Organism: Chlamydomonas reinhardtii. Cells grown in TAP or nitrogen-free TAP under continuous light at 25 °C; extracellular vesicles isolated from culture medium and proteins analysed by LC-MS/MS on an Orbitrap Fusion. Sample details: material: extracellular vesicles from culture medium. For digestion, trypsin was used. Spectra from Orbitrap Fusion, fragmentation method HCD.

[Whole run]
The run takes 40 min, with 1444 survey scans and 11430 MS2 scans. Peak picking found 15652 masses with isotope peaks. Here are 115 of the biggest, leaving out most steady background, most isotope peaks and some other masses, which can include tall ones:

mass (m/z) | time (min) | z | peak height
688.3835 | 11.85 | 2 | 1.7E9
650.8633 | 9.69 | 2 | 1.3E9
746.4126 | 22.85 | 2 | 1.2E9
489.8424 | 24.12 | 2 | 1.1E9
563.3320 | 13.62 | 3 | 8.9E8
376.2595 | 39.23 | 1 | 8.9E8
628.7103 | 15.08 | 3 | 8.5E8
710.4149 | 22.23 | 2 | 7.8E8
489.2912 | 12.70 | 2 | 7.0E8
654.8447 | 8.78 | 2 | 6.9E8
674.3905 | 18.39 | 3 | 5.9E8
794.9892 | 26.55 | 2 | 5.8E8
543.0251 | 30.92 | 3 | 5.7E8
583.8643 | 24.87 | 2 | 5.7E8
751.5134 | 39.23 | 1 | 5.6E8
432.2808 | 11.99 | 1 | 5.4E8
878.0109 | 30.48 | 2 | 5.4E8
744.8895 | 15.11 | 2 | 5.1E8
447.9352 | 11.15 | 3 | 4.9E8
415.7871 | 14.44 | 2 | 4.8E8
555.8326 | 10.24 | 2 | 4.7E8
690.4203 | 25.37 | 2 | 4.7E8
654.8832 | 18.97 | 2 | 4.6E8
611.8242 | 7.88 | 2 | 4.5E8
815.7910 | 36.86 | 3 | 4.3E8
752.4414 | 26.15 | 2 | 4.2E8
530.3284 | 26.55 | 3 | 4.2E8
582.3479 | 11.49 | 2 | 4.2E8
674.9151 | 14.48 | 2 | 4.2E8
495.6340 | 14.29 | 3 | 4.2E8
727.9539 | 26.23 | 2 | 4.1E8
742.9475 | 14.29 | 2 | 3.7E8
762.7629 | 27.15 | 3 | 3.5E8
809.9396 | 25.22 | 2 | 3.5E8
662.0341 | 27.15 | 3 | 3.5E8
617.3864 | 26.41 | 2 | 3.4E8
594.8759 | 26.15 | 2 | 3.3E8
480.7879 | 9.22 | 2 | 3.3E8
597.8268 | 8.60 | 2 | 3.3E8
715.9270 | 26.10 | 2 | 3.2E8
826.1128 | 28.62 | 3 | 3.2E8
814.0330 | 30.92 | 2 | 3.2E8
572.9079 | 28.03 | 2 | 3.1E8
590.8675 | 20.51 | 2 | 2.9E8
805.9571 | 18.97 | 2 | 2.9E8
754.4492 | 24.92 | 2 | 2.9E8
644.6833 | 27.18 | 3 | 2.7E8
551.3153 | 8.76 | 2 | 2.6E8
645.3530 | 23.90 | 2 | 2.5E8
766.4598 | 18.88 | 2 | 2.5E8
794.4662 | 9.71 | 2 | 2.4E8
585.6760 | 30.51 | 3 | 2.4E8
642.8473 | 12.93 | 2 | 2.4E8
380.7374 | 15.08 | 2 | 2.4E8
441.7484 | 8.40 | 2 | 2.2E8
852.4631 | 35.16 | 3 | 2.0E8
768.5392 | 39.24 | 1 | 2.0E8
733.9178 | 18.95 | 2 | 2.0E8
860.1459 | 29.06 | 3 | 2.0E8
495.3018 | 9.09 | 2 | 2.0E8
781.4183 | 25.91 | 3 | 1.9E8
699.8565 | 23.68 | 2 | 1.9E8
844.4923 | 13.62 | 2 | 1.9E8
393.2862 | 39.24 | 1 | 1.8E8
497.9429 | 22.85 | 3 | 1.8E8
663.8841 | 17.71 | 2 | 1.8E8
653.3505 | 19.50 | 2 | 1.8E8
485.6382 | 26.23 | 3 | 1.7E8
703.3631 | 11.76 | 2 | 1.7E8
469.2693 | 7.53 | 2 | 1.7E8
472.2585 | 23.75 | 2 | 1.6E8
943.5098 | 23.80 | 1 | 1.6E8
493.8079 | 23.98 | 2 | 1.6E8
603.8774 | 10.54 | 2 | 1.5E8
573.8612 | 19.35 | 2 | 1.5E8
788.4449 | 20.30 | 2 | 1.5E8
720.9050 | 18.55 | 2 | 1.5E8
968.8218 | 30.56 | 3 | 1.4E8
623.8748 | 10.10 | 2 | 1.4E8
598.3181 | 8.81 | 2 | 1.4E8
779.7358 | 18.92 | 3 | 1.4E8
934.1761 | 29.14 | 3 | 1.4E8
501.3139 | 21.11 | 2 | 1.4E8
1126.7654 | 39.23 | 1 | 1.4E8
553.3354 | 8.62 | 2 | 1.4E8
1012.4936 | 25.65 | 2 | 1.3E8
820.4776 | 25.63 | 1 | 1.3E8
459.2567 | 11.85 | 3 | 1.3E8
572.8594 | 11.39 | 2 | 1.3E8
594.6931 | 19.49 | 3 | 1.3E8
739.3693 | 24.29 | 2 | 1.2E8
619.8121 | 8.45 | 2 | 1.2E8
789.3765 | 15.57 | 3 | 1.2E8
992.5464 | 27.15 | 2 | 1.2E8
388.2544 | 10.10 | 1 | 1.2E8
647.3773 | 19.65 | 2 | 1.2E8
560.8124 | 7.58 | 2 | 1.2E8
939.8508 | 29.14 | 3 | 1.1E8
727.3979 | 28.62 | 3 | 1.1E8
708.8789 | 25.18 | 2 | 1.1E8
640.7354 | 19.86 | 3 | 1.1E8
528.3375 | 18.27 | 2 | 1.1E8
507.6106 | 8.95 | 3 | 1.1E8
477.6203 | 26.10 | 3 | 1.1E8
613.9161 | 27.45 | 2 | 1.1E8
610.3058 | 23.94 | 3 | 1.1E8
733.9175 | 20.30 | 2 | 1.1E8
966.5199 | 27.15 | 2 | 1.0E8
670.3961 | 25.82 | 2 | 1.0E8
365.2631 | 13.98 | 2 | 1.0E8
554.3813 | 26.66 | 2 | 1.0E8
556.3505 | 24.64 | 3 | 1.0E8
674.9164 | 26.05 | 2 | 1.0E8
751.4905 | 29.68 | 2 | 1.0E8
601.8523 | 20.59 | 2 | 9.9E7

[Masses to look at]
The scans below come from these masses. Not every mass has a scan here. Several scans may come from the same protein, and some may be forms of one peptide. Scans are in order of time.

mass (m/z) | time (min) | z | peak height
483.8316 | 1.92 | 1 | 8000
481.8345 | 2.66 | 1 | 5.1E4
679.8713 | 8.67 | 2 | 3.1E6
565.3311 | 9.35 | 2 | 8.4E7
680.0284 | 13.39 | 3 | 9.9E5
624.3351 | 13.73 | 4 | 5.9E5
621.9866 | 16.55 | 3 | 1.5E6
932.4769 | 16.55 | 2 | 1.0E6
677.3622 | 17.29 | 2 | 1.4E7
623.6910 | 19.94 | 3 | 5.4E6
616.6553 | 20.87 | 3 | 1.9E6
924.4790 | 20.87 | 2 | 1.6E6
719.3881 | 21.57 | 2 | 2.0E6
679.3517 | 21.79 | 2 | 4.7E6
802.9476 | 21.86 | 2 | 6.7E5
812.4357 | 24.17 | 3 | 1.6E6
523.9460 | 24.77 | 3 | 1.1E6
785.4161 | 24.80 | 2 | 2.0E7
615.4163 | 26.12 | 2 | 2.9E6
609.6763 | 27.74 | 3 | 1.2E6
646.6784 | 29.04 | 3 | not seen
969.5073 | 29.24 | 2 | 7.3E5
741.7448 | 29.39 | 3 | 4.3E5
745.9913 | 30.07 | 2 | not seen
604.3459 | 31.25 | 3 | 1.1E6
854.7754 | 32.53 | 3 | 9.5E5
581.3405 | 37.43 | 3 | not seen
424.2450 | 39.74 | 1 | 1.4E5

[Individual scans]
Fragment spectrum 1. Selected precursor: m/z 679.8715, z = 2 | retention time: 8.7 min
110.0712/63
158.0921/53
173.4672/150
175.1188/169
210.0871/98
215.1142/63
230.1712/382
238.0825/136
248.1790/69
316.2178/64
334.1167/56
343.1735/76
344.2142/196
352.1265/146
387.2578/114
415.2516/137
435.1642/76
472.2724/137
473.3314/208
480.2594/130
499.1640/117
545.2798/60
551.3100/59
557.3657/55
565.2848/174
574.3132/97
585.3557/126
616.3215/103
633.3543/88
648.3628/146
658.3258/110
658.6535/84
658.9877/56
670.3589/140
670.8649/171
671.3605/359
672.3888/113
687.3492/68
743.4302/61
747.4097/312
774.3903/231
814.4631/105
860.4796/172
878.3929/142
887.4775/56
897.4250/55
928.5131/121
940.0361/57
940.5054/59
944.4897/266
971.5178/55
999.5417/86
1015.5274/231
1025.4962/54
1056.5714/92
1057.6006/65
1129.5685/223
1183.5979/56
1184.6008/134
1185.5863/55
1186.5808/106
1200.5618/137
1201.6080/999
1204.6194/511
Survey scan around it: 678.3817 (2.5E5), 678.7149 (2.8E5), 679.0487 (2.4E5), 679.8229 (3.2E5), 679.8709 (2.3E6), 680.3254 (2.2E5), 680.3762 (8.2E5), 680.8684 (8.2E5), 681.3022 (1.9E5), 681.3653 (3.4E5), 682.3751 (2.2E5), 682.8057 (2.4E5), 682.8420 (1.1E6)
Peak identities:
m/z 158.09: y1-17
m/z 175.12: y1
m/z 215.11: y2-17
m/z 230.17: tag ion
m/z 316.22: a1
m/z 343.17: y4-17
m/z 344.21: b1
m/z 387.26: a2
m/z 415.25: b2
m/z 472.27: b3
m/z 545.28: y7
m/z 557.37: a4
m/z 585.36: b4
m/z 616.32: y8
m/z 670.86: p-18^2
m/z 671.36: p-17^2
m/z 672.39: b5
m/z 687.35: y9
m/z 743.43: b6
m/z 774.39: y10
m/z 814.46: b7
m/z 887.48: y11
m/z 928.51: b9
m/z 944.49: y12
m/z 999.54: b10
m/z 1015.53: y13
m/z 1056.57: b11
Leading candidate: (+229.16)-NAGLSAAGGAGAGR
Reliability: 99%
Source protein: SPX domain-containing protein (CHLRE_09g402775v5, A0A2K3DF66)

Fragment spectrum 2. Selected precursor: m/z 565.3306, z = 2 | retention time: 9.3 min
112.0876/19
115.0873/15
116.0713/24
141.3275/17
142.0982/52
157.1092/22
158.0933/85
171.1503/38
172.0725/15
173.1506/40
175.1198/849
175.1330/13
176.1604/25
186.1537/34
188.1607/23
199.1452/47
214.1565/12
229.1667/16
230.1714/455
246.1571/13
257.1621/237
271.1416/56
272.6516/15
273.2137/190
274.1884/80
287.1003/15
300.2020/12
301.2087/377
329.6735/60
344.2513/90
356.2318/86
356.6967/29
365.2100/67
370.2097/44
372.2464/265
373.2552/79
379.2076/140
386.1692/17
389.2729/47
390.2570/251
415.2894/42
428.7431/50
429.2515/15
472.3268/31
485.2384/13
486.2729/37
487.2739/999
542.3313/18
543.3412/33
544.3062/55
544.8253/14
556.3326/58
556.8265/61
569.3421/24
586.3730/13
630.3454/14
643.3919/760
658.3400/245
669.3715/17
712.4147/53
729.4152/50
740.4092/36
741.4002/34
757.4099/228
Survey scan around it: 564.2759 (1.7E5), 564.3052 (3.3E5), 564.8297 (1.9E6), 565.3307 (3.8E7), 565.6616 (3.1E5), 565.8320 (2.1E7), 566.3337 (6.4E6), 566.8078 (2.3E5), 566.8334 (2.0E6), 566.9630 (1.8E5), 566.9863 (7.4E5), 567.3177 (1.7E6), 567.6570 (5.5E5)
Peak identities:
m/z 112.09: immonium R-17
m/z 157.11: y1-18
m/z 158.09: y1-17
m/z 171.15: internal VV-28
m/z 172.07: internal GN
m/z 175.12: y1
m/z 199.15: internal VV
m/z 230.17: tag ion
m/z 257.16: y2-17
m/z 271.14: internal GNV
m/z 273.21: a1
m/z 274.19: y2
m/z 287.10: internal N(+0.98)GN
m/z 301.21: b1
m/z 344.25: a2
m/z 356.23: y3-17
m/z 370.21: internal GNVV
m/z 372.25: b2
m/z 373.26: y3
m/z 386.17: internal N(+0.98)GNV
m/z 472.33: y4
m/z 487.27: b3
m/z 556.33: p-18^2
m/z 569.34: y5-17
m/z 586.37: y5
m/z 630.35: a5
m/z 643.39: y6
m/z 658.34: b5
m/z 729.42: a6
m/z 741.40: y7-17
m/z 757.41: b6
Leading candidate: (+229.16)-AAN(+0.98)GNVVVR
Reliability: 99%
Source protein: FAS1 domain-containing protein (CHLRE_12g492600v5, A8JDR9)

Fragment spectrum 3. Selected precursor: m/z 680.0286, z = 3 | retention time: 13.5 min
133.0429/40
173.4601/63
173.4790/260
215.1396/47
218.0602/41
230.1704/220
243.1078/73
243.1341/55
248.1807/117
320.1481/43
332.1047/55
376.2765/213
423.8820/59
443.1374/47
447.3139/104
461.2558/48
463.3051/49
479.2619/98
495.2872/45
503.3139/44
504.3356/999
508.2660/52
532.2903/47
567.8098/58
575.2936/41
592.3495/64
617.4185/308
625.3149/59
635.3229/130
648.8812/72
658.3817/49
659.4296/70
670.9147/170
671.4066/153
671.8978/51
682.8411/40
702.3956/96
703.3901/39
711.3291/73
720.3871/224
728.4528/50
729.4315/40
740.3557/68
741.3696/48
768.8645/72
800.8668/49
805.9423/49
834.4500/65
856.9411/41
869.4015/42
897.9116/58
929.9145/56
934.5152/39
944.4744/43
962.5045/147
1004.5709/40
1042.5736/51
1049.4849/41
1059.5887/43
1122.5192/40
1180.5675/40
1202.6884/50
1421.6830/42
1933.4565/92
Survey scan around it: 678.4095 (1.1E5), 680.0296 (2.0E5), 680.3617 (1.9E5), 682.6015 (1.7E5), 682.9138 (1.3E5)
Peak identities:
m/z 133.04: immonium C(cam)
m/z 215.14: a2
m/z 218.06: internal C(+57.02)G
m/z 230.17: tag ion
m/z 243.11: internal NQ
m/z 243.13: b2
m/z 332.10: internal C(+57.02)GN
m/z 376.28: y1
m/z 447.31: y2
m/z 461.26: b4-18
m/z 463.31: internal IVHI
m/z 479.26: b4
m/z 504.34: y3
m/z 592.35: b5
m/z 617.42: y4
m/z 702.40: b6-18
m/z 711.33: b13^2
m/z 728.45: y5-17
m/z 834.45: b8
m/z 934.52: a9
m/z 962.50: b9
Leading candidate: EIVHIQGGQC(+57.02)GNQIGAK(+229.16)
Reliability: 99%
Source protein: Tubulin beta-1/beta-2 chain (TUBB1, P04690)

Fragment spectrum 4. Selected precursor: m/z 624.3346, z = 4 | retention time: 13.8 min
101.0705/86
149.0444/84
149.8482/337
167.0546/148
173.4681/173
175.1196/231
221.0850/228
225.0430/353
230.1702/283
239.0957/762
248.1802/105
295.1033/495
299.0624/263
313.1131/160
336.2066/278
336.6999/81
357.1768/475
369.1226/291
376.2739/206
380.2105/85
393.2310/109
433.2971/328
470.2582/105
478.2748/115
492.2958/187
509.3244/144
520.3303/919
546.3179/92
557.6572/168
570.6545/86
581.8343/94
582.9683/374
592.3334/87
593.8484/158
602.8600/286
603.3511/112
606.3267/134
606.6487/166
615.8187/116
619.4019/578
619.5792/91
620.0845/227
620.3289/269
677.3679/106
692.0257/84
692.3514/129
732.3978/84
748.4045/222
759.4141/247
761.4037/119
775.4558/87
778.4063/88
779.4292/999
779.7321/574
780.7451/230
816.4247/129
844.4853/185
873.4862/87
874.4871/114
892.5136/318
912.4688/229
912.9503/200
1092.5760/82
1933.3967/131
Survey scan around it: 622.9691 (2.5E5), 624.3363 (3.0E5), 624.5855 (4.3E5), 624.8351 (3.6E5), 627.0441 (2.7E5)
Peak identities:
m/z 101.07: immonium Q
m/z 175.12: y1
m/z 230.17: tag ion
m/z 336.21: b4^2
m/z 478.27: y4
m/z 582.97: b12^3
m/z 606.33: y5
m/z 606.65: b13^3
m/z 620.08: p-17^4
m/z 677.37: y6
m/z 692.03: b16^3
m/z 732.40: y11^2
m/z 748.40: y7
m/z 816.42: y13-18^2
m/z 912.47: y15^2
Leading candidate: (+229.16)-LRGDSSGEK(+229.16)NEDAAQGFVR
Reliability: 90%
Source protein: SPX domain-containing protein (CHLRE_09g402775v5, A0A2K3DF66)

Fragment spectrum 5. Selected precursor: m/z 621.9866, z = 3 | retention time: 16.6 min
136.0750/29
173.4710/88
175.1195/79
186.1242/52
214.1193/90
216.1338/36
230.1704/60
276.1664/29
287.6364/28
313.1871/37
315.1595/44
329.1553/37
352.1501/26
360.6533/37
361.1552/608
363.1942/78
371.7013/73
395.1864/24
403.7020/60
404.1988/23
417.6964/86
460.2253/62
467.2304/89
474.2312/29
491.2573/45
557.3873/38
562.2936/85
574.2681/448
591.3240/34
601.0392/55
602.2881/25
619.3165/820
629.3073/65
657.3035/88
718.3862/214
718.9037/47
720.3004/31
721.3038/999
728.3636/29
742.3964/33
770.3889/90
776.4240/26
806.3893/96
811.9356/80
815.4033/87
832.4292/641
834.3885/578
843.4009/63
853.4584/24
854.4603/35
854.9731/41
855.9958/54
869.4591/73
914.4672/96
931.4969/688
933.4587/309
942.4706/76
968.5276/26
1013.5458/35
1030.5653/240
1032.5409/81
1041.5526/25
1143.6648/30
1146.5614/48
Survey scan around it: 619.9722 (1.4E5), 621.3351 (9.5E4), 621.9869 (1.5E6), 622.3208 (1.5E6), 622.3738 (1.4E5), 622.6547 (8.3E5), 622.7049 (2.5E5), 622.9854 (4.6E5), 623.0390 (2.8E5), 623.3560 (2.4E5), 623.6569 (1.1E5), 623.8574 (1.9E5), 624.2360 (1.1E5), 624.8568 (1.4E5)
Peak identities:
m/z 175.12: y1
m/z 186.12: internal VN-28
m/z 214.12: internal VN
m/z 230.17: tag ion
m/z 276.17: y2
m/z 313.19: internal VVN
m/z 460.23: b2
m/z 474.23: y4-17
m/z 491.26: y4
m/z 562.29: y5
m/z 574.27: b3
m/z 602.29: y6-17
m/z 619.32: y6
m/z 657.30: b4-64
m/z 718.39: y7
m/z 721.30: b4
m/z 770.39: b5-64
m/z 806.39: a5
m/z 815.40: y8-17
m/z 832.43: y8
m/z 834.39: b5
m/z 869.46: b6-64
m/z 914.47: y9-17
m/z 931.50: y9
m/z 933.46: b6
m/z 968.53: b7-64
m/z 1013.55: y10-17
m/z 1030.57: y10
m/z 1146.56: b8
Leading candidate: (+229.16)-DDNM(+15.99)IVVNVGAQSTR
Reliability: 99%
Source protein: Autolysin (P31178)

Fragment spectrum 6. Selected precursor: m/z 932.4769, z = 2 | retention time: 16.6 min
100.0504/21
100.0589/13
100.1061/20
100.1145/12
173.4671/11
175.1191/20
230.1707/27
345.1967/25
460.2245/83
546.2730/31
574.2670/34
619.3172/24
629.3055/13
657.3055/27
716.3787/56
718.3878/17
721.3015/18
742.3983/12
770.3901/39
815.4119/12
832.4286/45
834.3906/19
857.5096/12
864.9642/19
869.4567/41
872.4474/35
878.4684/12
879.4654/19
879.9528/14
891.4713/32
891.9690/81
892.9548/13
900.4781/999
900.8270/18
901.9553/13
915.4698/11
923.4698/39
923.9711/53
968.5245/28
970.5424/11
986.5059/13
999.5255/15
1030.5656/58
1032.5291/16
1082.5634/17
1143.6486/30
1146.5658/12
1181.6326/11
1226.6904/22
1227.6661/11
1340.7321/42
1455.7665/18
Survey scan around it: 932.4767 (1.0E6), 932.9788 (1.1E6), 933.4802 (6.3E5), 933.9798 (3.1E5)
The same neutral mass as scan 5, at another charge and at about the same time. Shared peaks include scan 5's b4, b5, b8, y1, y6, y7, y8 and y10.
Peak identities:
m/z 175.12: y1
m/z 230.17: tag ion
m/z 345.20: b1
m/z 460.22: b2
m/z 546.27: a3
m/z 574.27: b3
m/z 619.32: y6
m/z 657.31: b4-64
m/z 718.39: y7
m/z 721.30: b4
m/z 770.39: b5-64
m/z 832.43: y8
m/z 834.39: b5
m/z 869.46: b6-64
m/z 900.48: p-64^2
m/z 923.47: p-18^2
m/z 923.97: p-17^2
m/z 968.52: b7-64
m/z 1030.57: y10
m/z 1032.53: b7
m/z 1082.56: b8-64
m/z 1143.65: y11
m/z 1146.57: b8
m/z 1181.63: b9-64
m/z 1226.69: y12-64
m/z 1340.73: y13-64
Leading candidate: (+229.16)-DDNM(+15.99)IVVNVGAQSTR
Reliability: 99%
Source protein: Autolysin (P31178)

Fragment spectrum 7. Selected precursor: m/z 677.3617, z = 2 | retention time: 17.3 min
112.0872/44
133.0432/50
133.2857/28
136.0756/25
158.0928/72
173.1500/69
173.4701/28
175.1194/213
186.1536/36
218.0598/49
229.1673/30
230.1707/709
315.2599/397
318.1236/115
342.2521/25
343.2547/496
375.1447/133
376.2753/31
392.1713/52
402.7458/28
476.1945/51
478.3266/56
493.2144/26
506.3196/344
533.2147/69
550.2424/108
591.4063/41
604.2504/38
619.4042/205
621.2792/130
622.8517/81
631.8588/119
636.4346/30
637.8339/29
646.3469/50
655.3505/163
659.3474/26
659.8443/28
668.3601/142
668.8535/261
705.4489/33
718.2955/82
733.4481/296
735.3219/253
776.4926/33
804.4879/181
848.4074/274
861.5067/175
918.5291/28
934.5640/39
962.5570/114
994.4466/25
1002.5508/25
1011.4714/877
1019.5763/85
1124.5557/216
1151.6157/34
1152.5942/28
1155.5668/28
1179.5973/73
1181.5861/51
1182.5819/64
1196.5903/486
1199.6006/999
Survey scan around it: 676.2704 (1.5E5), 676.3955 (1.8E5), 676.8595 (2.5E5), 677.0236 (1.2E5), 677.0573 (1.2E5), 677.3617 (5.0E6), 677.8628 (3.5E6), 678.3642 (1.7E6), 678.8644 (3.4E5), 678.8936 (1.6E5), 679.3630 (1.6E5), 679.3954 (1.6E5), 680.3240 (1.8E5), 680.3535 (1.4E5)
Peak identities:
m/z 112.09: immonium R-17
m/z 133.04: immonium C(cam)
m/z 136.08: immonium Y
m/z 158.09: y1-17
m/z 175.12: y1
m/z 218.06: internal GC(+57.02)
m/z 230.17: tag ion
m/z 315.26: a1
m/z 318.12: y2-17
m/z 343.25: b1
m/z 375.14: y3-17
m/z 392.17: y3
m/z 476.19: y4-17
m/z 478.33: a2
m/z 506.32: b2
m/z 533.21: y5-17
m/z 550.24: y5
m/z 591.41: a3
m/z 604.25: y6-17
m/z 619.40: b3
m/z 621.28: y6
m/z 668.36: p-18^2
m/z 668.85: p-17^2
m/z 705.45: a4
m/z 718.30: y7-17
m/z 733.45: b4
m/z 735.32: y7
m/z 776.49: a5
m/z 804.49: b5
m/z 848.41: y8
m/z 861.51: b6
m/z 934.56: a7
m/z 962.56: b7
m/z 994.45: y9-17
m/z 1002.55: b8-17
m/z 1011.47: y9
m/z 1019.58: b8
m/z 1151.62: a9
m/z 1179.60: b9
Leading candidate: (+229.16)-IYLNAGTGC(+57.02)R
Reliability: 99%
Source protein: Pherophorin domain-containing protein (CHLRE_07g330750v5, A0A2K3DJV6)

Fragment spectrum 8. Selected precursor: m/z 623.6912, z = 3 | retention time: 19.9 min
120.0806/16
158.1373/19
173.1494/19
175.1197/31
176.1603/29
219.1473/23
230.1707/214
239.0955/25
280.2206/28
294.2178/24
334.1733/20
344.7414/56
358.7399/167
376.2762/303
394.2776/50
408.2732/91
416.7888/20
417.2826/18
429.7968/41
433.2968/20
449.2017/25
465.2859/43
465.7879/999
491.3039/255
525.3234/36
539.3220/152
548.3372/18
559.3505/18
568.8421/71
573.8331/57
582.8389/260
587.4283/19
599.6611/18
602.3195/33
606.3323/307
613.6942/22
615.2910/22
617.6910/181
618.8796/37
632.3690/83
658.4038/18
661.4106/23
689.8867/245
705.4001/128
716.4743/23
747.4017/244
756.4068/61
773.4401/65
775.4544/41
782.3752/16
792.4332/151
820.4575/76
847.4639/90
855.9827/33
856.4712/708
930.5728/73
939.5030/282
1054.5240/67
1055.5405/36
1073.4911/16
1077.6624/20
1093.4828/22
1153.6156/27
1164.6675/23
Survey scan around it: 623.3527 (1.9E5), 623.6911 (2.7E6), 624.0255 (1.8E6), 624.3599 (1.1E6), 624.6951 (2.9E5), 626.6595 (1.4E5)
Peak identities:
m/z 120.08: immonium F
m/z 230.17: tag ion
m/z 294.22: b1^2
m/z 358.74: b2^2
m/z 376.28: y1
m/z 408.27: b3^2
m/z 449.20: internal VDFS
m/z 465.79: b4^2
m/z 491.30: y2
m/z 539.32: b5^2
m/z 573.83: b6-18^2
m/z 582.84: b6^2
m/z 587.43: b1
m/z 606.33: y3
m/z 617.69: p-18^3
m/z 632.37: b7^2
m/z 689.89: b8^2
m/z 705.40: y4
m/z 716.47: b2
m/z 747.40: b9^2
m/z 792.43: y5
m/z 930.57: b4
m/z 939.50: y6
m/z 1054.52: y7
m/z 1164.67: b6
Leading candidate: (+229.16)-K(+229.16)EVDFSVDDK(+229.16)
Reliability: 99%
Source protein: NAD-dependent epimerase/dehydratase domain-containing protein (CHLRE_10g440050v5, A8IIK4)

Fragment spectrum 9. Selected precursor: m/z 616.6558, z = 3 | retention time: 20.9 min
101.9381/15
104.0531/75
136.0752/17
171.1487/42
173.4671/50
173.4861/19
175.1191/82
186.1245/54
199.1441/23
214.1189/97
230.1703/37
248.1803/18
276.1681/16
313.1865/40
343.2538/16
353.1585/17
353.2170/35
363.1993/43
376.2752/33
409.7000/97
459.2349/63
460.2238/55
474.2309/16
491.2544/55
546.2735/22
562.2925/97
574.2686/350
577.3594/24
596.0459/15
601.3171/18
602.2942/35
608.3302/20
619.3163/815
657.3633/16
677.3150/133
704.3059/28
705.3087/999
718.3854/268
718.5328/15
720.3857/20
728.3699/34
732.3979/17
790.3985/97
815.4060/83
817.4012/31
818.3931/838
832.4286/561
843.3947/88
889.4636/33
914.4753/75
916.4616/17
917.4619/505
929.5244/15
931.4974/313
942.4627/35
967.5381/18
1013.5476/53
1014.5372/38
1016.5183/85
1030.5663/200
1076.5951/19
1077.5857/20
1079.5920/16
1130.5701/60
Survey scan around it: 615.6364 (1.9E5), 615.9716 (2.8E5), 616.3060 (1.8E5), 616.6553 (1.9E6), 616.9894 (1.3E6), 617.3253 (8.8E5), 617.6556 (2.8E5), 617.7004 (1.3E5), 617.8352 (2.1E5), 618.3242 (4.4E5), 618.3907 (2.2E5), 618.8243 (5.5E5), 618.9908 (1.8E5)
Against scan 5, this peptide measures about 15.99 Da lighter. Recurring here: that scan's y2, y4, y5, y6, y7, y8, y9 and y10. Moved by the same mass: that scan's b4 to 705.31, b5 to 818.39, b6 to 917.46, b8 to 1130.57.
Peak identities:
m/z 104.05: immonium M
m/z 171.15: internal VV-28
m/z 175.12: y1
m/z 186.12: internal VN-28
m/z 199.14: internal VV
m/z 214.12: internal VN
m/z 230.17: tag ion
m/z 276.17: y2
m/z 313.19: internal VVN
m/z 363.20: y3
m/z 460.22: b2
m/z 474.23: y4-17
m/z 491.25: y4
m/z 546.27: a3
m/z 562.29: y5
m/z 574.27: b3
m/z 602.29: y6-17
m/z 619.32: y6
m/z 677.32: a4
m/z 705.31: b4
m/z 718.39: y7
m/z 790.40: a5
m/z 815.41: y8-17
m/z 818.39: b5
m/z 832.43: y8
m/z 889.46: a6
m/z 914.48: y9-17
m/z 917.46: b6
m/z 931.50: y9
m/z 1013.55: y10-17
m/z 1030.57: y10
m/z 1130.57: b8
Leading candidate: (+229.16)-DDNMIVVNVGAQSTR
Reliability: 99%
Source protein: Autolysin (P31178)

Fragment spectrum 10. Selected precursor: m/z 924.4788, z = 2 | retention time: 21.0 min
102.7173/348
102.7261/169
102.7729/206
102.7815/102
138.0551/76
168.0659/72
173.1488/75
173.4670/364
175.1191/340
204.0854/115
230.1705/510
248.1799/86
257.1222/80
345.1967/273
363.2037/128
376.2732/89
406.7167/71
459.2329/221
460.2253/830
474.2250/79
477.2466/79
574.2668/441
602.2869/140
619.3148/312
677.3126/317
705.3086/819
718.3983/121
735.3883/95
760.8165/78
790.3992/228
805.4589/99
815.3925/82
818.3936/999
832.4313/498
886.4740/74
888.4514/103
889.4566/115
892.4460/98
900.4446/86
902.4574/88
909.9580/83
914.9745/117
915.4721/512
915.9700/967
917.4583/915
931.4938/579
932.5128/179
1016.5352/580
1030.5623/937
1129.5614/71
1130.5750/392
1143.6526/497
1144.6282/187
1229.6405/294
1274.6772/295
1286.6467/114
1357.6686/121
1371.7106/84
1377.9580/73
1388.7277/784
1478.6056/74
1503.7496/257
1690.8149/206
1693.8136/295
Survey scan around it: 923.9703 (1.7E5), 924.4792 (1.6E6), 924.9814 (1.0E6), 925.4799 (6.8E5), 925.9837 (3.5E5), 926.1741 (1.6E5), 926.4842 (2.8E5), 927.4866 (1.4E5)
The same neutral mass as scan 9, in a different charge state and at about the same time. The peaks in common include scan 9's b6, b8, y1, y3, y6, y8, y9 and y10.
Peak identities:
m/z 175.12: y1
m/z 230.17: tag ion
m/z 257.12: internal GAQ
m/z 345.20: b1
m/z 363.20: y3
m/z 460.23: b2
m/z 474.23: y4-17
m/z 574.27: b3
m/z 602.29: y6-17
m/z 619.31: y6
m/z 677.31: a4
m/z 705.31: b4
m/z 790.40: a5
m/z 815.39: y8-17
m/z 818.39: b5
m/z 832.43: y8
m/z 900.44: b6-17
m/z 915.47: p-18^2
m/z 915.97: p-17^2
m/z 917.46: b6
m/z 931.49: y9
m/z 1016.54: b7
m/z 1030.56: y10
m/z 1130.58: b8
m/z 1143.65: y11
m/z 1229.64: b9
m/z 1274.68: y12
m/z 1286.65: b10
m/z 1371.71: y13-17
m/z 1388.73: y13
m/z 1503.75: y14
Leading candidate: (+229.16)-DDNMIVVNVGAQSTR
Reliability: 99%
Source protein: Autolysin (P31178)

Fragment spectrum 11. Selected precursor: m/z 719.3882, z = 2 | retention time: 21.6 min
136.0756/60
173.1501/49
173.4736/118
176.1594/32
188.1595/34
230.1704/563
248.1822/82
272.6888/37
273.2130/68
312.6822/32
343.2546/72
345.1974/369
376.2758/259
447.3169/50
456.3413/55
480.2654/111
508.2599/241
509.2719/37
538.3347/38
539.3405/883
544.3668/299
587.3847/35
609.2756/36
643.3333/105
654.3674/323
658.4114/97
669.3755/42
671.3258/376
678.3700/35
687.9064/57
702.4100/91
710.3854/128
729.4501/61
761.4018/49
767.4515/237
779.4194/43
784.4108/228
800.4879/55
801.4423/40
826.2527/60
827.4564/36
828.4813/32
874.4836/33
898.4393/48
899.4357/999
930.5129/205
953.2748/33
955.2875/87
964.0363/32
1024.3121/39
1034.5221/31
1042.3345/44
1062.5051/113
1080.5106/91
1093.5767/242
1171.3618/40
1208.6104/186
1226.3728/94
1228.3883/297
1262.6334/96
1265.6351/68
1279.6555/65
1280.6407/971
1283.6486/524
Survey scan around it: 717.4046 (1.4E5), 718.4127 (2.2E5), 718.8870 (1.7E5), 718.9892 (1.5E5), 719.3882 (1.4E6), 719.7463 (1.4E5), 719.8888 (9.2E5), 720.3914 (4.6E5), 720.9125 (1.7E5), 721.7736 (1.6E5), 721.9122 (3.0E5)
Peak identities:
m/z 136.08: immonium Y
m/z 230.17: tag ion
m/z 345.20: b1
m/z 376.28: y1
m/z 480.27: a2
m/z 508.26: b2
m/z 539.34: y2
m/z 643.33: a3
m/z 654.37: y3
m/z 671.33: b3
m/z 710.39: p-18^2
m/z 767.45: y4
m/z 784.41: b4
m/z 899.44: b5
m/z 930.51: y5
m/z 1062.51: b6
m/z 1093.58: y6
Leading candidate: (+229.16)-DYYIDYK(+229.16)
Reliability: 99%
Source protein: SPX domain-containing protein (CHLRE_09g402775v5, A0A2K3DF66)

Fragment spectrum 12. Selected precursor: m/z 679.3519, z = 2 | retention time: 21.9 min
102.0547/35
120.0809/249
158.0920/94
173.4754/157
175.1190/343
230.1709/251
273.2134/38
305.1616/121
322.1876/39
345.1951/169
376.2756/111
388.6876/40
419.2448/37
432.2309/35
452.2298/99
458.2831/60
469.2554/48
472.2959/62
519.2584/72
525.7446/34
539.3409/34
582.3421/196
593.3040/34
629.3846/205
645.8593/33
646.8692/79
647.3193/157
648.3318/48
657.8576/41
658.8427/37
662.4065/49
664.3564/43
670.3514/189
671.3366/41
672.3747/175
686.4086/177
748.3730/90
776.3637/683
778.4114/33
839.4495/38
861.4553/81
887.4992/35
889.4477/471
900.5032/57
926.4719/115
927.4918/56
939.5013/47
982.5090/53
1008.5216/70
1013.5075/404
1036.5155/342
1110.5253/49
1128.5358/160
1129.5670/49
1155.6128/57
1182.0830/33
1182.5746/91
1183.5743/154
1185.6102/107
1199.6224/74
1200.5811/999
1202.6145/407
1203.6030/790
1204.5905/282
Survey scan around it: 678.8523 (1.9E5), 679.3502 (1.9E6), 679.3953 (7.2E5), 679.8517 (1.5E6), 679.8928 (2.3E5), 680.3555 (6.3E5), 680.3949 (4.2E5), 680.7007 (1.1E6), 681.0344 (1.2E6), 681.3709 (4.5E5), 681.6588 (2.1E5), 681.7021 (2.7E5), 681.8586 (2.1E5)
Peak identities:
m/z 102.05: immonium E
m/z 120.08: immonium F
m/z 158.09: y1-17
m/z 175.12: y1
m/z 230.17: tag ion
m/z 305.16: y2-17
m/z 322.19: y2
m/z 345.20: b1
m/z 432.23: b2
m/z 452.23: y3-17
m/z 469.26: y3
m/z 519.26: b3
m/z 582.34: y4
m/z 647.32: b4
m/z 670.35: p-18^2
m/z 748.37: a5
m/z 776.36: b5
m/z 839.45: y6
m/z 861.46: a6
m/z 889.45: b6
m/z 926.47: y7
m/z 1008.52: a7
m/z 1013.51: y8
m/z 1036.52: b7
m/z 1183.57: b8
Leading candidate: (+229.16)-DSSQELFFR
Reliability: 99%
Source protein: SPX domain-containing protein (CHLRE_09g402775v5, A0A2K3DF66)

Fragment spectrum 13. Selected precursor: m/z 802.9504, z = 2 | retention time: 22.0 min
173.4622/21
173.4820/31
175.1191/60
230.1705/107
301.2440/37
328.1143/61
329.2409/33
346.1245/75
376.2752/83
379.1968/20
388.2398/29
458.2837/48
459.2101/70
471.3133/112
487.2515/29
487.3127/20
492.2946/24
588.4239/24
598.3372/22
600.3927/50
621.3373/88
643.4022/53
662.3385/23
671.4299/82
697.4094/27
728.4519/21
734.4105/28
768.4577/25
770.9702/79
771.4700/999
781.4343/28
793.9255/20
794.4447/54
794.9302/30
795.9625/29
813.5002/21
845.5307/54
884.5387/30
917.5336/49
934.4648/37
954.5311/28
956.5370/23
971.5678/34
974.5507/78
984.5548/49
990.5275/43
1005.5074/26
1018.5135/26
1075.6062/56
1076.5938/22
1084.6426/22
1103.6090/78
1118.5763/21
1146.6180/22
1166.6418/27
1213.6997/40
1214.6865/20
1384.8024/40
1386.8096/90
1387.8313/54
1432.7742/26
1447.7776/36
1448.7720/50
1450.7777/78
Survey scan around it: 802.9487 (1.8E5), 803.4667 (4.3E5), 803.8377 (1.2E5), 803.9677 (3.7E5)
Peak identities:
m/z 175.12: y1
m/z 230.17: tag ion
m/z 388.24: b2
m/z 487.31: b3
m/z 492.29: y4
m/z 600.39: b4
m/z 621.34: y5
m/z 671.43: b5
m/z 934.46: y8
m/z 984.55: b8
m/z 1005.51: y9
m/z 1118.58: y10
Leading candidate: (+229.16)-GTVLAPTN(+0.98)EAFVR
Reliability: 98%
Source protein: FAS1 domain-containing protein (CHLRE_12g492600v5, A8JDR9)

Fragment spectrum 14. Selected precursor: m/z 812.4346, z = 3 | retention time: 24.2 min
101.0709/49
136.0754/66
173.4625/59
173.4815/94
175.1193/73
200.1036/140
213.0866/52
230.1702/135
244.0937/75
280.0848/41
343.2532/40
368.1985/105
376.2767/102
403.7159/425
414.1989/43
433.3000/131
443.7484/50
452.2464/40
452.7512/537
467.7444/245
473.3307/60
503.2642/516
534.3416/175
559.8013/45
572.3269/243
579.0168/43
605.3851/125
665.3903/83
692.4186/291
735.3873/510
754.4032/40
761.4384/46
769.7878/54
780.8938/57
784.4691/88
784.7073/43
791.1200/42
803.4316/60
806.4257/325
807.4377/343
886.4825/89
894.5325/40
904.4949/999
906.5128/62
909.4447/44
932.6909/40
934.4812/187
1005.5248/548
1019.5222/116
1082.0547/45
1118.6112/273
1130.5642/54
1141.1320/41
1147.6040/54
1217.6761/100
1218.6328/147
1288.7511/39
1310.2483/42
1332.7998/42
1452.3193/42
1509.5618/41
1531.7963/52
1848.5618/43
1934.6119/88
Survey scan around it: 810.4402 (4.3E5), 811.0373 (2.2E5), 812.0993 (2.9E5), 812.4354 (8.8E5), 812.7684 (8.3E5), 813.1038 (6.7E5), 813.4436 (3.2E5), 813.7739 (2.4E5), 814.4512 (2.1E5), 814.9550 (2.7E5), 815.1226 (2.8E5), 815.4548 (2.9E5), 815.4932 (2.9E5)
Peak identities:
m/z 101.07: immonium Q
m/z 136.08: immonium Y
m/z 200.10: internal AQ
m/z 213.09: internal DP
m/z 230.17: tag ion
m/z 244.09: internal QD
m/z 376.28: y1
m/z 414.20: internal VAQD
m/z 433.30: y2
m/z 443.75: y7-18^2
m/z 452.75: y7^2
m/z 534.34: y3
m/z 572.33: b4
m/z 605.39: y4
m/z 692.42: y5
m/z 735.39: b5
m/z 806.43: b6
m/z 807.44: y6
m/z 886.48: y7-18
m/z 904.49: y7
m/z 934.48: b7
m/z 1005.52: b8
m/z 1019.52: y8
m/z 1118.61: b9
m/z 1130.56: y9-17
m/z 1217.68: b10
m/z 1218.63: y10
m/z 1531.80: b13
Leading candidate: (+229.16)-AAEAYAQAIVAQDPN(+0.98)SATGK(+229.16)
Reliability: 99%
Source protein: Autolysin (P31178)

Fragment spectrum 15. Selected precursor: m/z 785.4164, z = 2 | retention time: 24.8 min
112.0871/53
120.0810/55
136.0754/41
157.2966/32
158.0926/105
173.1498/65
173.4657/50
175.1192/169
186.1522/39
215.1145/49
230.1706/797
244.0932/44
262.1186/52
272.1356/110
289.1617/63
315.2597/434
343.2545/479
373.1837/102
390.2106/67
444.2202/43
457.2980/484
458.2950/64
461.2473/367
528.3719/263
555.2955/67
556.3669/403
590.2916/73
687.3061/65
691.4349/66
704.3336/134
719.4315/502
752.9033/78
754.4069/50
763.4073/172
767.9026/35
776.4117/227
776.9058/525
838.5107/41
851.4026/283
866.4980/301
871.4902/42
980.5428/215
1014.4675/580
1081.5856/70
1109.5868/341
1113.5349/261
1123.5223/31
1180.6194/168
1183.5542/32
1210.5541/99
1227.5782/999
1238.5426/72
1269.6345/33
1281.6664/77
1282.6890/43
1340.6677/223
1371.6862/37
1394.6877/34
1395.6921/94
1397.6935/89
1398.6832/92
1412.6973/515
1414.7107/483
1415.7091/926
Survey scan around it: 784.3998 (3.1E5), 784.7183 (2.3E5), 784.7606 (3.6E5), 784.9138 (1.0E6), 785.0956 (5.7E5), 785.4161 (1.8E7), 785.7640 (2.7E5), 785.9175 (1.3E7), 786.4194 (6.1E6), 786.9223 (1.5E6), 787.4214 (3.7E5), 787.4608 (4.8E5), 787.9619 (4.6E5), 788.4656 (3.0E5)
Peak identities:
m/z 112.09: immonium R-17
m/z 120.08: immonium F
m/z 136.08: immonium Y
m/z 158.09: y1-17
m/z 175.12: y1
m/z 215.11: y2-17
m/z 230.17: tag ion
m/z 244.09: internal NE
m/z 262.12: internal FN
m/z 272.14: y3-17
m/z 289.16: y3
m/z 315.26: a1
m/z 343.25: b1
m/z 373.18: y4-17
m/z 390.21: y4
m/z 444.22: y5-17
m/z 457.30: b2
m/z 461.25: y5
m/z 528.37: a3
m/z 556.37: b3
m/z 590.29: y6
m/z 687.31: y7-17
m/z 691.43: a4
m/z 704.33: y7
m/z 719.43: b4
m/z 776.41: p-18^2
m/z 776.91: p-17^2
m/z 851.40: y8
m/z 866.50: b5
m/z 980.54: b6
m/z 1014.47: y9
m/z 1081.59: a7
m/z 1109.59: b7
m/z 1113.53: y10
m/z 1180.62: b8
m/z 1210.55: y11-17
m/z 1227.58: y11
m/z 1281.67: b9
Leading candidate: (+229.16)-INVYFNEATGGR
Reliability: 99%
Source protein: Tubulin beta-1/beta-2 chain (TUBB1, P04690)

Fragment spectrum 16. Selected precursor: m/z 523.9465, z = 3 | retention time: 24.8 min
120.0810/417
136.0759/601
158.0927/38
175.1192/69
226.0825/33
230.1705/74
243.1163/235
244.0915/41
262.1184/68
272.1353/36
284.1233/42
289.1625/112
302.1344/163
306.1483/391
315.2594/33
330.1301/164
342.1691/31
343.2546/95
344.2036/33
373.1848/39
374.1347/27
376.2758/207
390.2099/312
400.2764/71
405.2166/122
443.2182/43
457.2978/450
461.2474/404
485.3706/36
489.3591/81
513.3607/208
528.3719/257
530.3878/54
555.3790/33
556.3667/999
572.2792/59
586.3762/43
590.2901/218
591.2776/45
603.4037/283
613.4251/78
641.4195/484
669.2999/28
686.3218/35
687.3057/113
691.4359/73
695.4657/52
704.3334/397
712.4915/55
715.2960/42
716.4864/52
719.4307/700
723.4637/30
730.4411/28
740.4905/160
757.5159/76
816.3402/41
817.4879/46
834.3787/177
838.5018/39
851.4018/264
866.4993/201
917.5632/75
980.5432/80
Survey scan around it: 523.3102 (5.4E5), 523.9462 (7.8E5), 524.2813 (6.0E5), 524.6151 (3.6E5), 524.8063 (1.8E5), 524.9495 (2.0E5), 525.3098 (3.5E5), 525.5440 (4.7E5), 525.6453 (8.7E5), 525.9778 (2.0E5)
Same neutral mass as scan 15, in a different charge state and at about the same time. Shared peaks include scan 15's b6, y1, y3, y4, y5, y6, y7 and y8.
Peak identities:
m/z 120.08: immonium F
m/z 136.08: immonium Y
m/z 158.09: y1-17
m/z 175.12: y1
m/z 226.08: internal NE-18
m/z 230.17: tag ion
m/z 244.09: internal NE
m/z 262.12: internal FN
m/z 272.14: y3-17
m/z 284.12: internal EAT-18
m/z 289.16: y3
m/z 302.13: internal EAT
m/z 315.26: a1
m/z 343.25: b1
m/z 373.18: y4-17
m/z 390.21: y4
m/z 457.30: b2
m/z 461.25: y5
m/z 528.37: a3
m/z 556.37: b3
m/z 572.28: y6-18
m/z 590.29: y6
m/z 686.32: y7-18
m/z 687.31: y7-17
m/z 691.44: a4
m/z 704.33: y7
m/z 719.43: b4
m/z 834.38: y8-17
m/z 838.50: a5
m/z 851.40: y8
m/z 866.50: b5
m/z 980.54: b6
Leading candidate: (+229.16)-INVYFNEATGGR
Reliability: 99%
Source protein: Tubulin beta-1/beta-2 chain (TUBB1, P04690)

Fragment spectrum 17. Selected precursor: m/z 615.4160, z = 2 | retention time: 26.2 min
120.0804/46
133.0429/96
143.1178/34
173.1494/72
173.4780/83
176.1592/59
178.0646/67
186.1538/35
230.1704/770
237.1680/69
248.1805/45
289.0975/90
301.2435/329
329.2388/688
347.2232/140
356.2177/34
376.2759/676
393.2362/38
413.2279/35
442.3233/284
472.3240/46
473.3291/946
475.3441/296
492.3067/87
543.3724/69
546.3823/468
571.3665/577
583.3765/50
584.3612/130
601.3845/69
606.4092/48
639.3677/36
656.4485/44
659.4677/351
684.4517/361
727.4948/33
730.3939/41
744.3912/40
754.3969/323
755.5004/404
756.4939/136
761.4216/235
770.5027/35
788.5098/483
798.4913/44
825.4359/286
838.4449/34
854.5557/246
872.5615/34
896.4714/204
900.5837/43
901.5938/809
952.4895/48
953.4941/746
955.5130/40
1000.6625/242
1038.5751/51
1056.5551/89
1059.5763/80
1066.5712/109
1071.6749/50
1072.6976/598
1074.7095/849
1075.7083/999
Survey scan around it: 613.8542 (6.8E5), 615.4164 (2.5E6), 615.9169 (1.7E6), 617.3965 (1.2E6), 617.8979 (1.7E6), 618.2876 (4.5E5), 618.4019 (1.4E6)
Peak identities:
m/z 230.17: tag ion
m/z 301.24: a1
m/z 329.24: b1
m/z 356.22: internal IEI
m/z 376.28: y1
m/z 442.32: b2
m/z 475.34: y2
m/z 543.37: a3
m/z 546.38: y3
m/z 571.37: b3
m/z 606.41: p-18^2
m/z 659.47: y4
m/z 684.45: b4
m/z 770.50: y5-18
m/z 788.51: y5
m/z 854.56: b6
m/z 901.59: y6
Leading candidate: (+229.16)-VIEIAVK(+229.16)
Reliability: 70%
Next best: (+229.16)-IVEIAVK(+229.16) (confidence 5%); something else (confidence 25%)

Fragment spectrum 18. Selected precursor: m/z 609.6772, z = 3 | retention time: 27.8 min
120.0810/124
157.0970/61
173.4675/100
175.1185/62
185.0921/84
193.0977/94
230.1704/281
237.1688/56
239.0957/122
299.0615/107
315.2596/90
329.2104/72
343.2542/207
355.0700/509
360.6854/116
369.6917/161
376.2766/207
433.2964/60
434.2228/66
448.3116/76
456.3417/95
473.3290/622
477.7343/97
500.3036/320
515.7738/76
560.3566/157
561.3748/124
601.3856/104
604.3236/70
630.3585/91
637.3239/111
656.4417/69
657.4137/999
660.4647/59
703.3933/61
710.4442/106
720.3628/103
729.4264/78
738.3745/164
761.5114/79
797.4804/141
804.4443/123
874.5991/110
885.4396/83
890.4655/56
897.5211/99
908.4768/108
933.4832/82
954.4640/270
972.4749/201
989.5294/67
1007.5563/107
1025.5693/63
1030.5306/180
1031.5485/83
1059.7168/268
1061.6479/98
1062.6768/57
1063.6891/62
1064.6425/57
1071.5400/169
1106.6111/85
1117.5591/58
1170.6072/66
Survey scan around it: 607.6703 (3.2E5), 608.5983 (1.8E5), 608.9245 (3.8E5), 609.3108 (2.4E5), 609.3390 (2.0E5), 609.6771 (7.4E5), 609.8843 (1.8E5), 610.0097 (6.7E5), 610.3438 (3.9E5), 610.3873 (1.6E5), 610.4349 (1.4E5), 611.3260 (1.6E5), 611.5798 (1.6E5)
Peak identities:
m/z 120.08: immonium F
m/z 230.17: tag ion
m/z 237.17: y2^2
m/z 329.21: y4^2
m/z 376.28: y1
m/z 473.33: y2
m/z 560.36: y3
m/z 637.32: b3
m/z 657.41: y4
m/z 720.36: b4-18
m/z 738.37: b4
m/z 885.44: b5
m/z 908.48: b6-64
m/z 954.46: b6-18
m/z 972.47: b6
m/z 1071.54: b7
m/z 1106.61: b8-64
m/z 1170.61: b8
Leading candidate: (+229.16)-M(+15.99)M(+15.99)LTFSVVPSPK(+229.16)
Reliability: 99%
Source protein: Tubulin beta-1/beta-2 chain (TUBB1, P04690)

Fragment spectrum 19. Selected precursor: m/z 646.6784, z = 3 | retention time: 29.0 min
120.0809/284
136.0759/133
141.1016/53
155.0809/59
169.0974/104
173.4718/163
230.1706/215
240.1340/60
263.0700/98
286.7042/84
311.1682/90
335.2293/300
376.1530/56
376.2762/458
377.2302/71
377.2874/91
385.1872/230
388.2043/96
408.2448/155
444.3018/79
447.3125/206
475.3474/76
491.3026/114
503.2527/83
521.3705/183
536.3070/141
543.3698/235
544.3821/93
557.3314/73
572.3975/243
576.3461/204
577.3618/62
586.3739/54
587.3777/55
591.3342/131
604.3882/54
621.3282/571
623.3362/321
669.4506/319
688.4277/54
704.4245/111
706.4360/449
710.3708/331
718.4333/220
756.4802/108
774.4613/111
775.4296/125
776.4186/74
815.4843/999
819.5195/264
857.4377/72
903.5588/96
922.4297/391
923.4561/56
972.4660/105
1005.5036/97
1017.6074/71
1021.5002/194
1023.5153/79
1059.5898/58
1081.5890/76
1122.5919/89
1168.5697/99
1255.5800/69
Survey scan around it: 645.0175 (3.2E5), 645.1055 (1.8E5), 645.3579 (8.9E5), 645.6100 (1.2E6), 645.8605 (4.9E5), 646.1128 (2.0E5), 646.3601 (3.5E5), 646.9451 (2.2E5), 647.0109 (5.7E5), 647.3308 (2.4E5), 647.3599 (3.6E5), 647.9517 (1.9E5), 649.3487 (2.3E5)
Peak identities:
m/z 120.08: immonium F
m/z 136.08: immonium Y
m/z 230.17: tag ion
m/z 376.15: internal IM(+15.99)D
m/z 376.28: y1
m/z 444.30: b2
m/z 536.31: y2
m/z 543.37: b3
m/z 623.34: y3
m/z 688.43: b4-18
m/z 706.44: b4
m/z 710.37: y4
m/z 819.52: b5
m/z 857.44: y5
m/z 972.47: y6
m/z 1081.59: b7
Leading candidate: (+229.16)-TIVYIM(+15.99)DFSSC(+57.02)K(+229.16)
Reliability: 99%
Source protein: Autolysin (P31178)
Apparently also in the isolation window: (+229.16)-TLAATSPC(+57.02)SVAGTTLTVNLDK(+229.16), 4+, precursor 645.36. Ions: y2 491.30, b4 586.37, y3 604.39, y4 718.43, b6 774.46

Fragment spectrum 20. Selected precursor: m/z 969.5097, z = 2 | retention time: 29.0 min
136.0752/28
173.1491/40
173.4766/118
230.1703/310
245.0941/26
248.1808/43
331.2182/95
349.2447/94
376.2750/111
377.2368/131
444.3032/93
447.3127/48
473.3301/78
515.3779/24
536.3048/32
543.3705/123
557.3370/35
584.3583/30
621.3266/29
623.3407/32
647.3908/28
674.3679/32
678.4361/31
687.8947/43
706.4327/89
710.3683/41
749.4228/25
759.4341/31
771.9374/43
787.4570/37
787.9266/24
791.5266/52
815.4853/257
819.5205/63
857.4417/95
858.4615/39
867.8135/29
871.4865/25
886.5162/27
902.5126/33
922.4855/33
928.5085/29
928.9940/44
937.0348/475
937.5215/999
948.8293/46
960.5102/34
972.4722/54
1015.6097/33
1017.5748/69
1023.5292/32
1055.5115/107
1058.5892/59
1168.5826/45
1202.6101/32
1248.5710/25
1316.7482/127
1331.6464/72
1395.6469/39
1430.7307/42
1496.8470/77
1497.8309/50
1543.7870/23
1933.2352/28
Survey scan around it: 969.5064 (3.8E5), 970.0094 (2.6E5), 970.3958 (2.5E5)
Same neutral mass as scan 19, in a different charge state and at about the same time. The peaks in common include that scan's b4, b5, y1, y2, y3, y4, y5 and y6.
Peak identities:
m/z 136.08: immonium Y
m/z 230.17: tag ion
m/z 331.22: b1
m/z 376.28: y1
m/z 444.30: b2
m/z 515.38: a3
m/z 536.30: y2
m/z 543.37: b3
m/z 623.34: y3
m/z 678.44: a4
m/z 706.43: b4
m/z 710.37: y4
m/z 791.53: a5
m/z 819.52: b5
m/z 857.44: y5
m/z 960.51: p-18^2
m/z 972.47: y6
m/z 1168.58: y8-64
m/z 1331.65: y9-64
m/z 1395.65: y9
Leading candidate: (+229.16)-TIVYIM(+15.99)DFSSC(+57.02)K(+229.16)
Reliability: 99%
Source protein: Autolysin (P31178)

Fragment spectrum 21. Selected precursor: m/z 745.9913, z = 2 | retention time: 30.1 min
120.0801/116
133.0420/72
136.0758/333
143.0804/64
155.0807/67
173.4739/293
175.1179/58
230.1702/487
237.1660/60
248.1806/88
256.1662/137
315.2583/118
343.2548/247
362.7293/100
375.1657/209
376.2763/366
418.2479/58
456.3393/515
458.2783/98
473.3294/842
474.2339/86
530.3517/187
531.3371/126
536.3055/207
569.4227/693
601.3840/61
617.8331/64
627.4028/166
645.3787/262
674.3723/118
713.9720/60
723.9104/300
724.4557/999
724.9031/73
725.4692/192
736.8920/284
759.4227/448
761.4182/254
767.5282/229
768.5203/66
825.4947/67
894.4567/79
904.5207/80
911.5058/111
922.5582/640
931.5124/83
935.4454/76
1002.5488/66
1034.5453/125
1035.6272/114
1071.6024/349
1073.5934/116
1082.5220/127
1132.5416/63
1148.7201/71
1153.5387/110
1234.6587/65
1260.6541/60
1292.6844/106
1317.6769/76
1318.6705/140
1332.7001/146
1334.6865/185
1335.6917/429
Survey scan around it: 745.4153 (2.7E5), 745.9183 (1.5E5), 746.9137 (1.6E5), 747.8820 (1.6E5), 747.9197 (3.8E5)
Peak identities:
m/z 155.08: internal PG
m/z 230.17: tag ion
m/z 315.26: a1
m/z 343.25: b1
m/z 362.73: y5^2
m/z 376.28: y1
m/z 456.34: b2
m/z 473.33: y2
m/z 530.35: y3
m/z 569.42: b3
m/z 627.40: y4
m/z 724.46: y5
m/z 767.53: b5
m/z 922.56: y7
m/z 1148.72: y9
Leading candidate: (+229.16)-LLLPTPPGPK(+229.16)
Reliability: 99%
Source protein: Protein kinase domain-containing protein (CHLRE_10g462350v5, A0A2K3DC05)

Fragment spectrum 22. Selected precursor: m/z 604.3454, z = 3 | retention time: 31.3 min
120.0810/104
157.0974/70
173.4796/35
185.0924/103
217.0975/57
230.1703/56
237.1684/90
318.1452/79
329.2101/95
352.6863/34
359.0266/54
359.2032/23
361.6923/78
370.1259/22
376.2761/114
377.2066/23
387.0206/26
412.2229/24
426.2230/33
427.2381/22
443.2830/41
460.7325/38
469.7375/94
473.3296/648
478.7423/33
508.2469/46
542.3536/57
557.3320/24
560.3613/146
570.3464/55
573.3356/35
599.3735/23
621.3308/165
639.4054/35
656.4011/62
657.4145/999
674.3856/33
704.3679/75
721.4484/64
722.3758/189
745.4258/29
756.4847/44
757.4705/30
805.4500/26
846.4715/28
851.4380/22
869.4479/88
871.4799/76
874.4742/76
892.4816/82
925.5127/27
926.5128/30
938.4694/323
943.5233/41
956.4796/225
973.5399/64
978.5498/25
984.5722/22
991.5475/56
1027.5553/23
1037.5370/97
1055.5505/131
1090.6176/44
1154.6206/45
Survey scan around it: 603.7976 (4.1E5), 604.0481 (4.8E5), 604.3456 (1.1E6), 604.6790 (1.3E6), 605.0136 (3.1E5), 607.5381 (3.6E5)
Relative to scan 18, the neutral mass is about 16.00 Da lighter. The peaks in common include that scan's y1, y2, y2^2, y3, y4 and y4^2. Shifted by that mass: scan 18's b3 to 621.33, b4 to 722.38, b5 to 869.45, b6 to 956.48, b7 to 1055.55.
Peak identities:
m/z 120.08: immonium F
m/z 157.10: internal PS-28
m/z 185.09: internal PS
m/z 230.17: tag ion
m/z 237.17: y2^2
m/z 329.21: y4^2
m/z 376.28: y1
m/z 377.21: b1
m/z 473.33: y2
m/z 508.25: b2
m/z 542.35: y3-18
m/z 557.33: b3-64
m/z 560.36: y3
m/z 621.33: b3
m/z 639.41: y4-18
m/z 657.41: y4
m/z 704.37: b4-18
m/z 722.38: b4
m/z 756.48: y5
m/z 805.45: b5-64
m/z 851.44: b5-18
m/z 869.45: b5
m/z 892.48: b6-64
m/z 938.47: b6-18
m/z 956.48: b6
m/z 991.55: b7-64
m/z 1027.56: a7
m/z 1037.54: b7-18
m/z 1055.55: b7
m/z 1090.62: b8-64
m/z 1154.62: b8
Leading candidate: (+229.16)-M(+15.99)MLTFSVVPSPK(+229.16)
Reliability: 90%
Next best: (+229.16)-MM(+15.99)LTFSVVPSPK(+229.16) (confidence 10%)
Source protein: Tubulin beta-1/beta-2 chain (TUBB1, P04690)

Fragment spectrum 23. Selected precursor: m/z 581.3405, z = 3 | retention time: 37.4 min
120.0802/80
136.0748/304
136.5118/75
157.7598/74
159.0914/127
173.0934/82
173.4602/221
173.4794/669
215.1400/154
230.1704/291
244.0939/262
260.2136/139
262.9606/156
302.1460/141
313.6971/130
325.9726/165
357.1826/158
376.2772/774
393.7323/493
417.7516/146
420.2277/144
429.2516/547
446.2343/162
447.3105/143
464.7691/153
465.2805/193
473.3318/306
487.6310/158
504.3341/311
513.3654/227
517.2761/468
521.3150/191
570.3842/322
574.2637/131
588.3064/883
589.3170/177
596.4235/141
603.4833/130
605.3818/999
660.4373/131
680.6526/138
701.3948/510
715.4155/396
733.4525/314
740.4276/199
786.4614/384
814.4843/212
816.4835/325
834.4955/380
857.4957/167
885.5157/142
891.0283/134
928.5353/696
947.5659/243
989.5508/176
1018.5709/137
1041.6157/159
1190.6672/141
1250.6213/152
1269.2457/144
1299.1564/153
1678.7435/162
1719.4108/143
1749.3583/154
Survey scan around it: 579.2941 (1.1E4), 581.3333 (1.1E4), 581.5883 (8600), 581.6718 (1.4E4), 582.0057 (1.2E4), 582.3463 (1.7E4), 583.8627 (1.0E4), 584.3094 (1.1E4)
Peak identities:
m/z 230.17: tag ion
m/z 357.18: y3-18
m/z 446.23: y4
m/z 517.28: y5
m/z 588.31: y6
m/z 701.39: y7
m/z 715.42: b5
m/z 786.46: b6
m/z 814.48: y8
m/z 857.50: b7
m/z 885.52: y9
m/z 928.54: b8
m/z 1041.62: b9
Leading candidate: (+229.16)-AELTAAAALLAAAAER
Reliability: 98%
Source protein: Uncharacterized protein (CHLRE_14g630823v5, A0A2K3CYP6)

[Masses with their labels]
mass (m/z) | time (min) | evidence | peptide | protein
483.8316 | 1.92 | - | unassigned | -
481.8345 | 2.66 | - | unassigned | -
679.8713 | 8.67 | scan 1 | (+229.16)-NAGLSAAGGAGAGR | SPX domain-containing protein (A0A2K3DF66)
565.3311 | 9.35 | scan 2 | (+229.16)-AAN(+0.98)GNVVVR | FAS1 domain-containing protein (A8JDR9)
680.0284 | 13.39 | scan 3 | EIVHIQGGQC(+57.02)GNQIGAK(+229.16) | TUBB1
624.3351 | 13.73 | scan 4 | (+229.16)-LRGDSSGEK(+229.16)NEDAAQGFVR | SPX domain-containing protein (A0A2K3DF66)
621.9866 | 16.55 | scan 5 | (+229.16)-DDNM(+15.99)IVVNVGAQSTR | Autolysin (P31178)
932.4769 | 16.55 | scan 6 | (+229.16)-DDNM(+15.99)IVVNVGAQSTR | Autolysin (P31178)
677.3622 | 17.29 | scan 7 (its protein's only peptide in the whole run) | (+229.16)-IYLNAGTGC(+57.02)R | Pherophorin domain-containing protein (A0A2K3DJV6) (rests on one peptide)
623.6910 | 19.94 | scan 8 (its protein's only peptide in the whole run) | (+229.16)-K(+229.16)EVDFSVDDK(+229.16) | NAD-dependent epimerase/dehydratase domain-containing protein (A8IIK4) (rests on one peptide)
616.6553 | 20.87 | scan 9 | (+229.16)-DDNMIVVNVGAQSTR | Autolysin (P31178)
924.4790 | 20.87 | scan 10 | (+229.16)-DDNMIVVNVGAQSTR | Autolysin (P31178)
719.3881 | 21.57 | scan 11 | (+229.16)-DYYIDYK(+229.16) | SPX domain-containing protein (A0A2K3DF66)
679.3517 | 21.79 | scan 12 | (+229.16)-DSSQELFFR | SPX domain-containing protein (A0A2K3DF66)
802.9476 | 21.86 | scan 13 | (+229.16)-GTVLAPTN(+0.98)EAFVR | FAS1 domain-containing protein (A8JDR9)
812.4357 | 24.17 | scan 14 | (+229.16)-AAEAYAQAIVAQDPN(+0.98)SATGK(+229.16) | Autolysin (P31178)
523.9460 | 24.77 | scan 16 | (+229.16)-INVYFNEATGGR | TUBB1
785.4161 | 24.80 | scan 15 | (+229.16)-INVYFNEATGGR | TUBB1
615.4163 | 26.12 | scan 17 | (+229.16)-VIEIAVK(+229.16) (uncertain) | -
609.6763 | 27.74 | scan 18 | (+229.16)-M(+15.99)M(+15.99)LTFSVVPSPK(+229.16) | TUBB1
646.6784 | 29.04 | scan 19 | (+229.16)-TIVYIM(+15.99)DFSSC(+57.02)K(+229.16) | Autolysin (P31178)
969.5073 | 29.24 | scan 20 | (+229.16)-TIVYIM(+15.99)DFSSC(+57.02)K(+229.16) | Autolysin (P31178)
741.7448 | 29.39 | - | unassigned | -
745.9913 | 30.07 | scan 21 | (+229.16)-LLLPTPPGPK(+229.16) | Protein kinase domain-containing protein (A0A2K3DC05)
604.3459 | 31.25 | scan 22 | (+229.16)-M(+15.99)MLTFSVVPSPK(+229.16) (site uncertain) | TUBB1
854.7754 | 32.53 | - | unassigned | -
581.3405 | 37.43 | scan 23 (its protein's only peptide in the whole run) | (+229.16)-AELTAAAALLAAAAER | Uncharacterized protein (A0A2K3CYP6) (rests on one peptide)
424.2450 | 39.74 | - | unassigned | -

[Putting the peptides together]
- Scans 1, 4, 11 and 12: 4 peptides of SPX domain-containing protein (CHLRE_09g402775v5, A0A2K3DF66). These scans cover residues 17-23, 60-68, 184-202 and 582-595 of its 778 residues.
- Scans 2 and 13: 2 peptides of FAS1 domain-containing protein (CHLRE_12g492600v5, A8JDR9). These scans cover residues 132-140 and 358-370 of its 521 residues.
- Scans 3, 15, 16, 18 and 22: 3 peptides of Tubulin beta-1/beta-2 chain (TUBB1, P04690). These scans cover residues 3-19, 47-58 and 163-174 of its 443 residues.
- Scans 5, 6, 9, 10, 14, 19 and 20: 3 peptides of Autolysin (P31178). These scans cover residues 195-206, 320-339 and 489-503 of its 638 residues.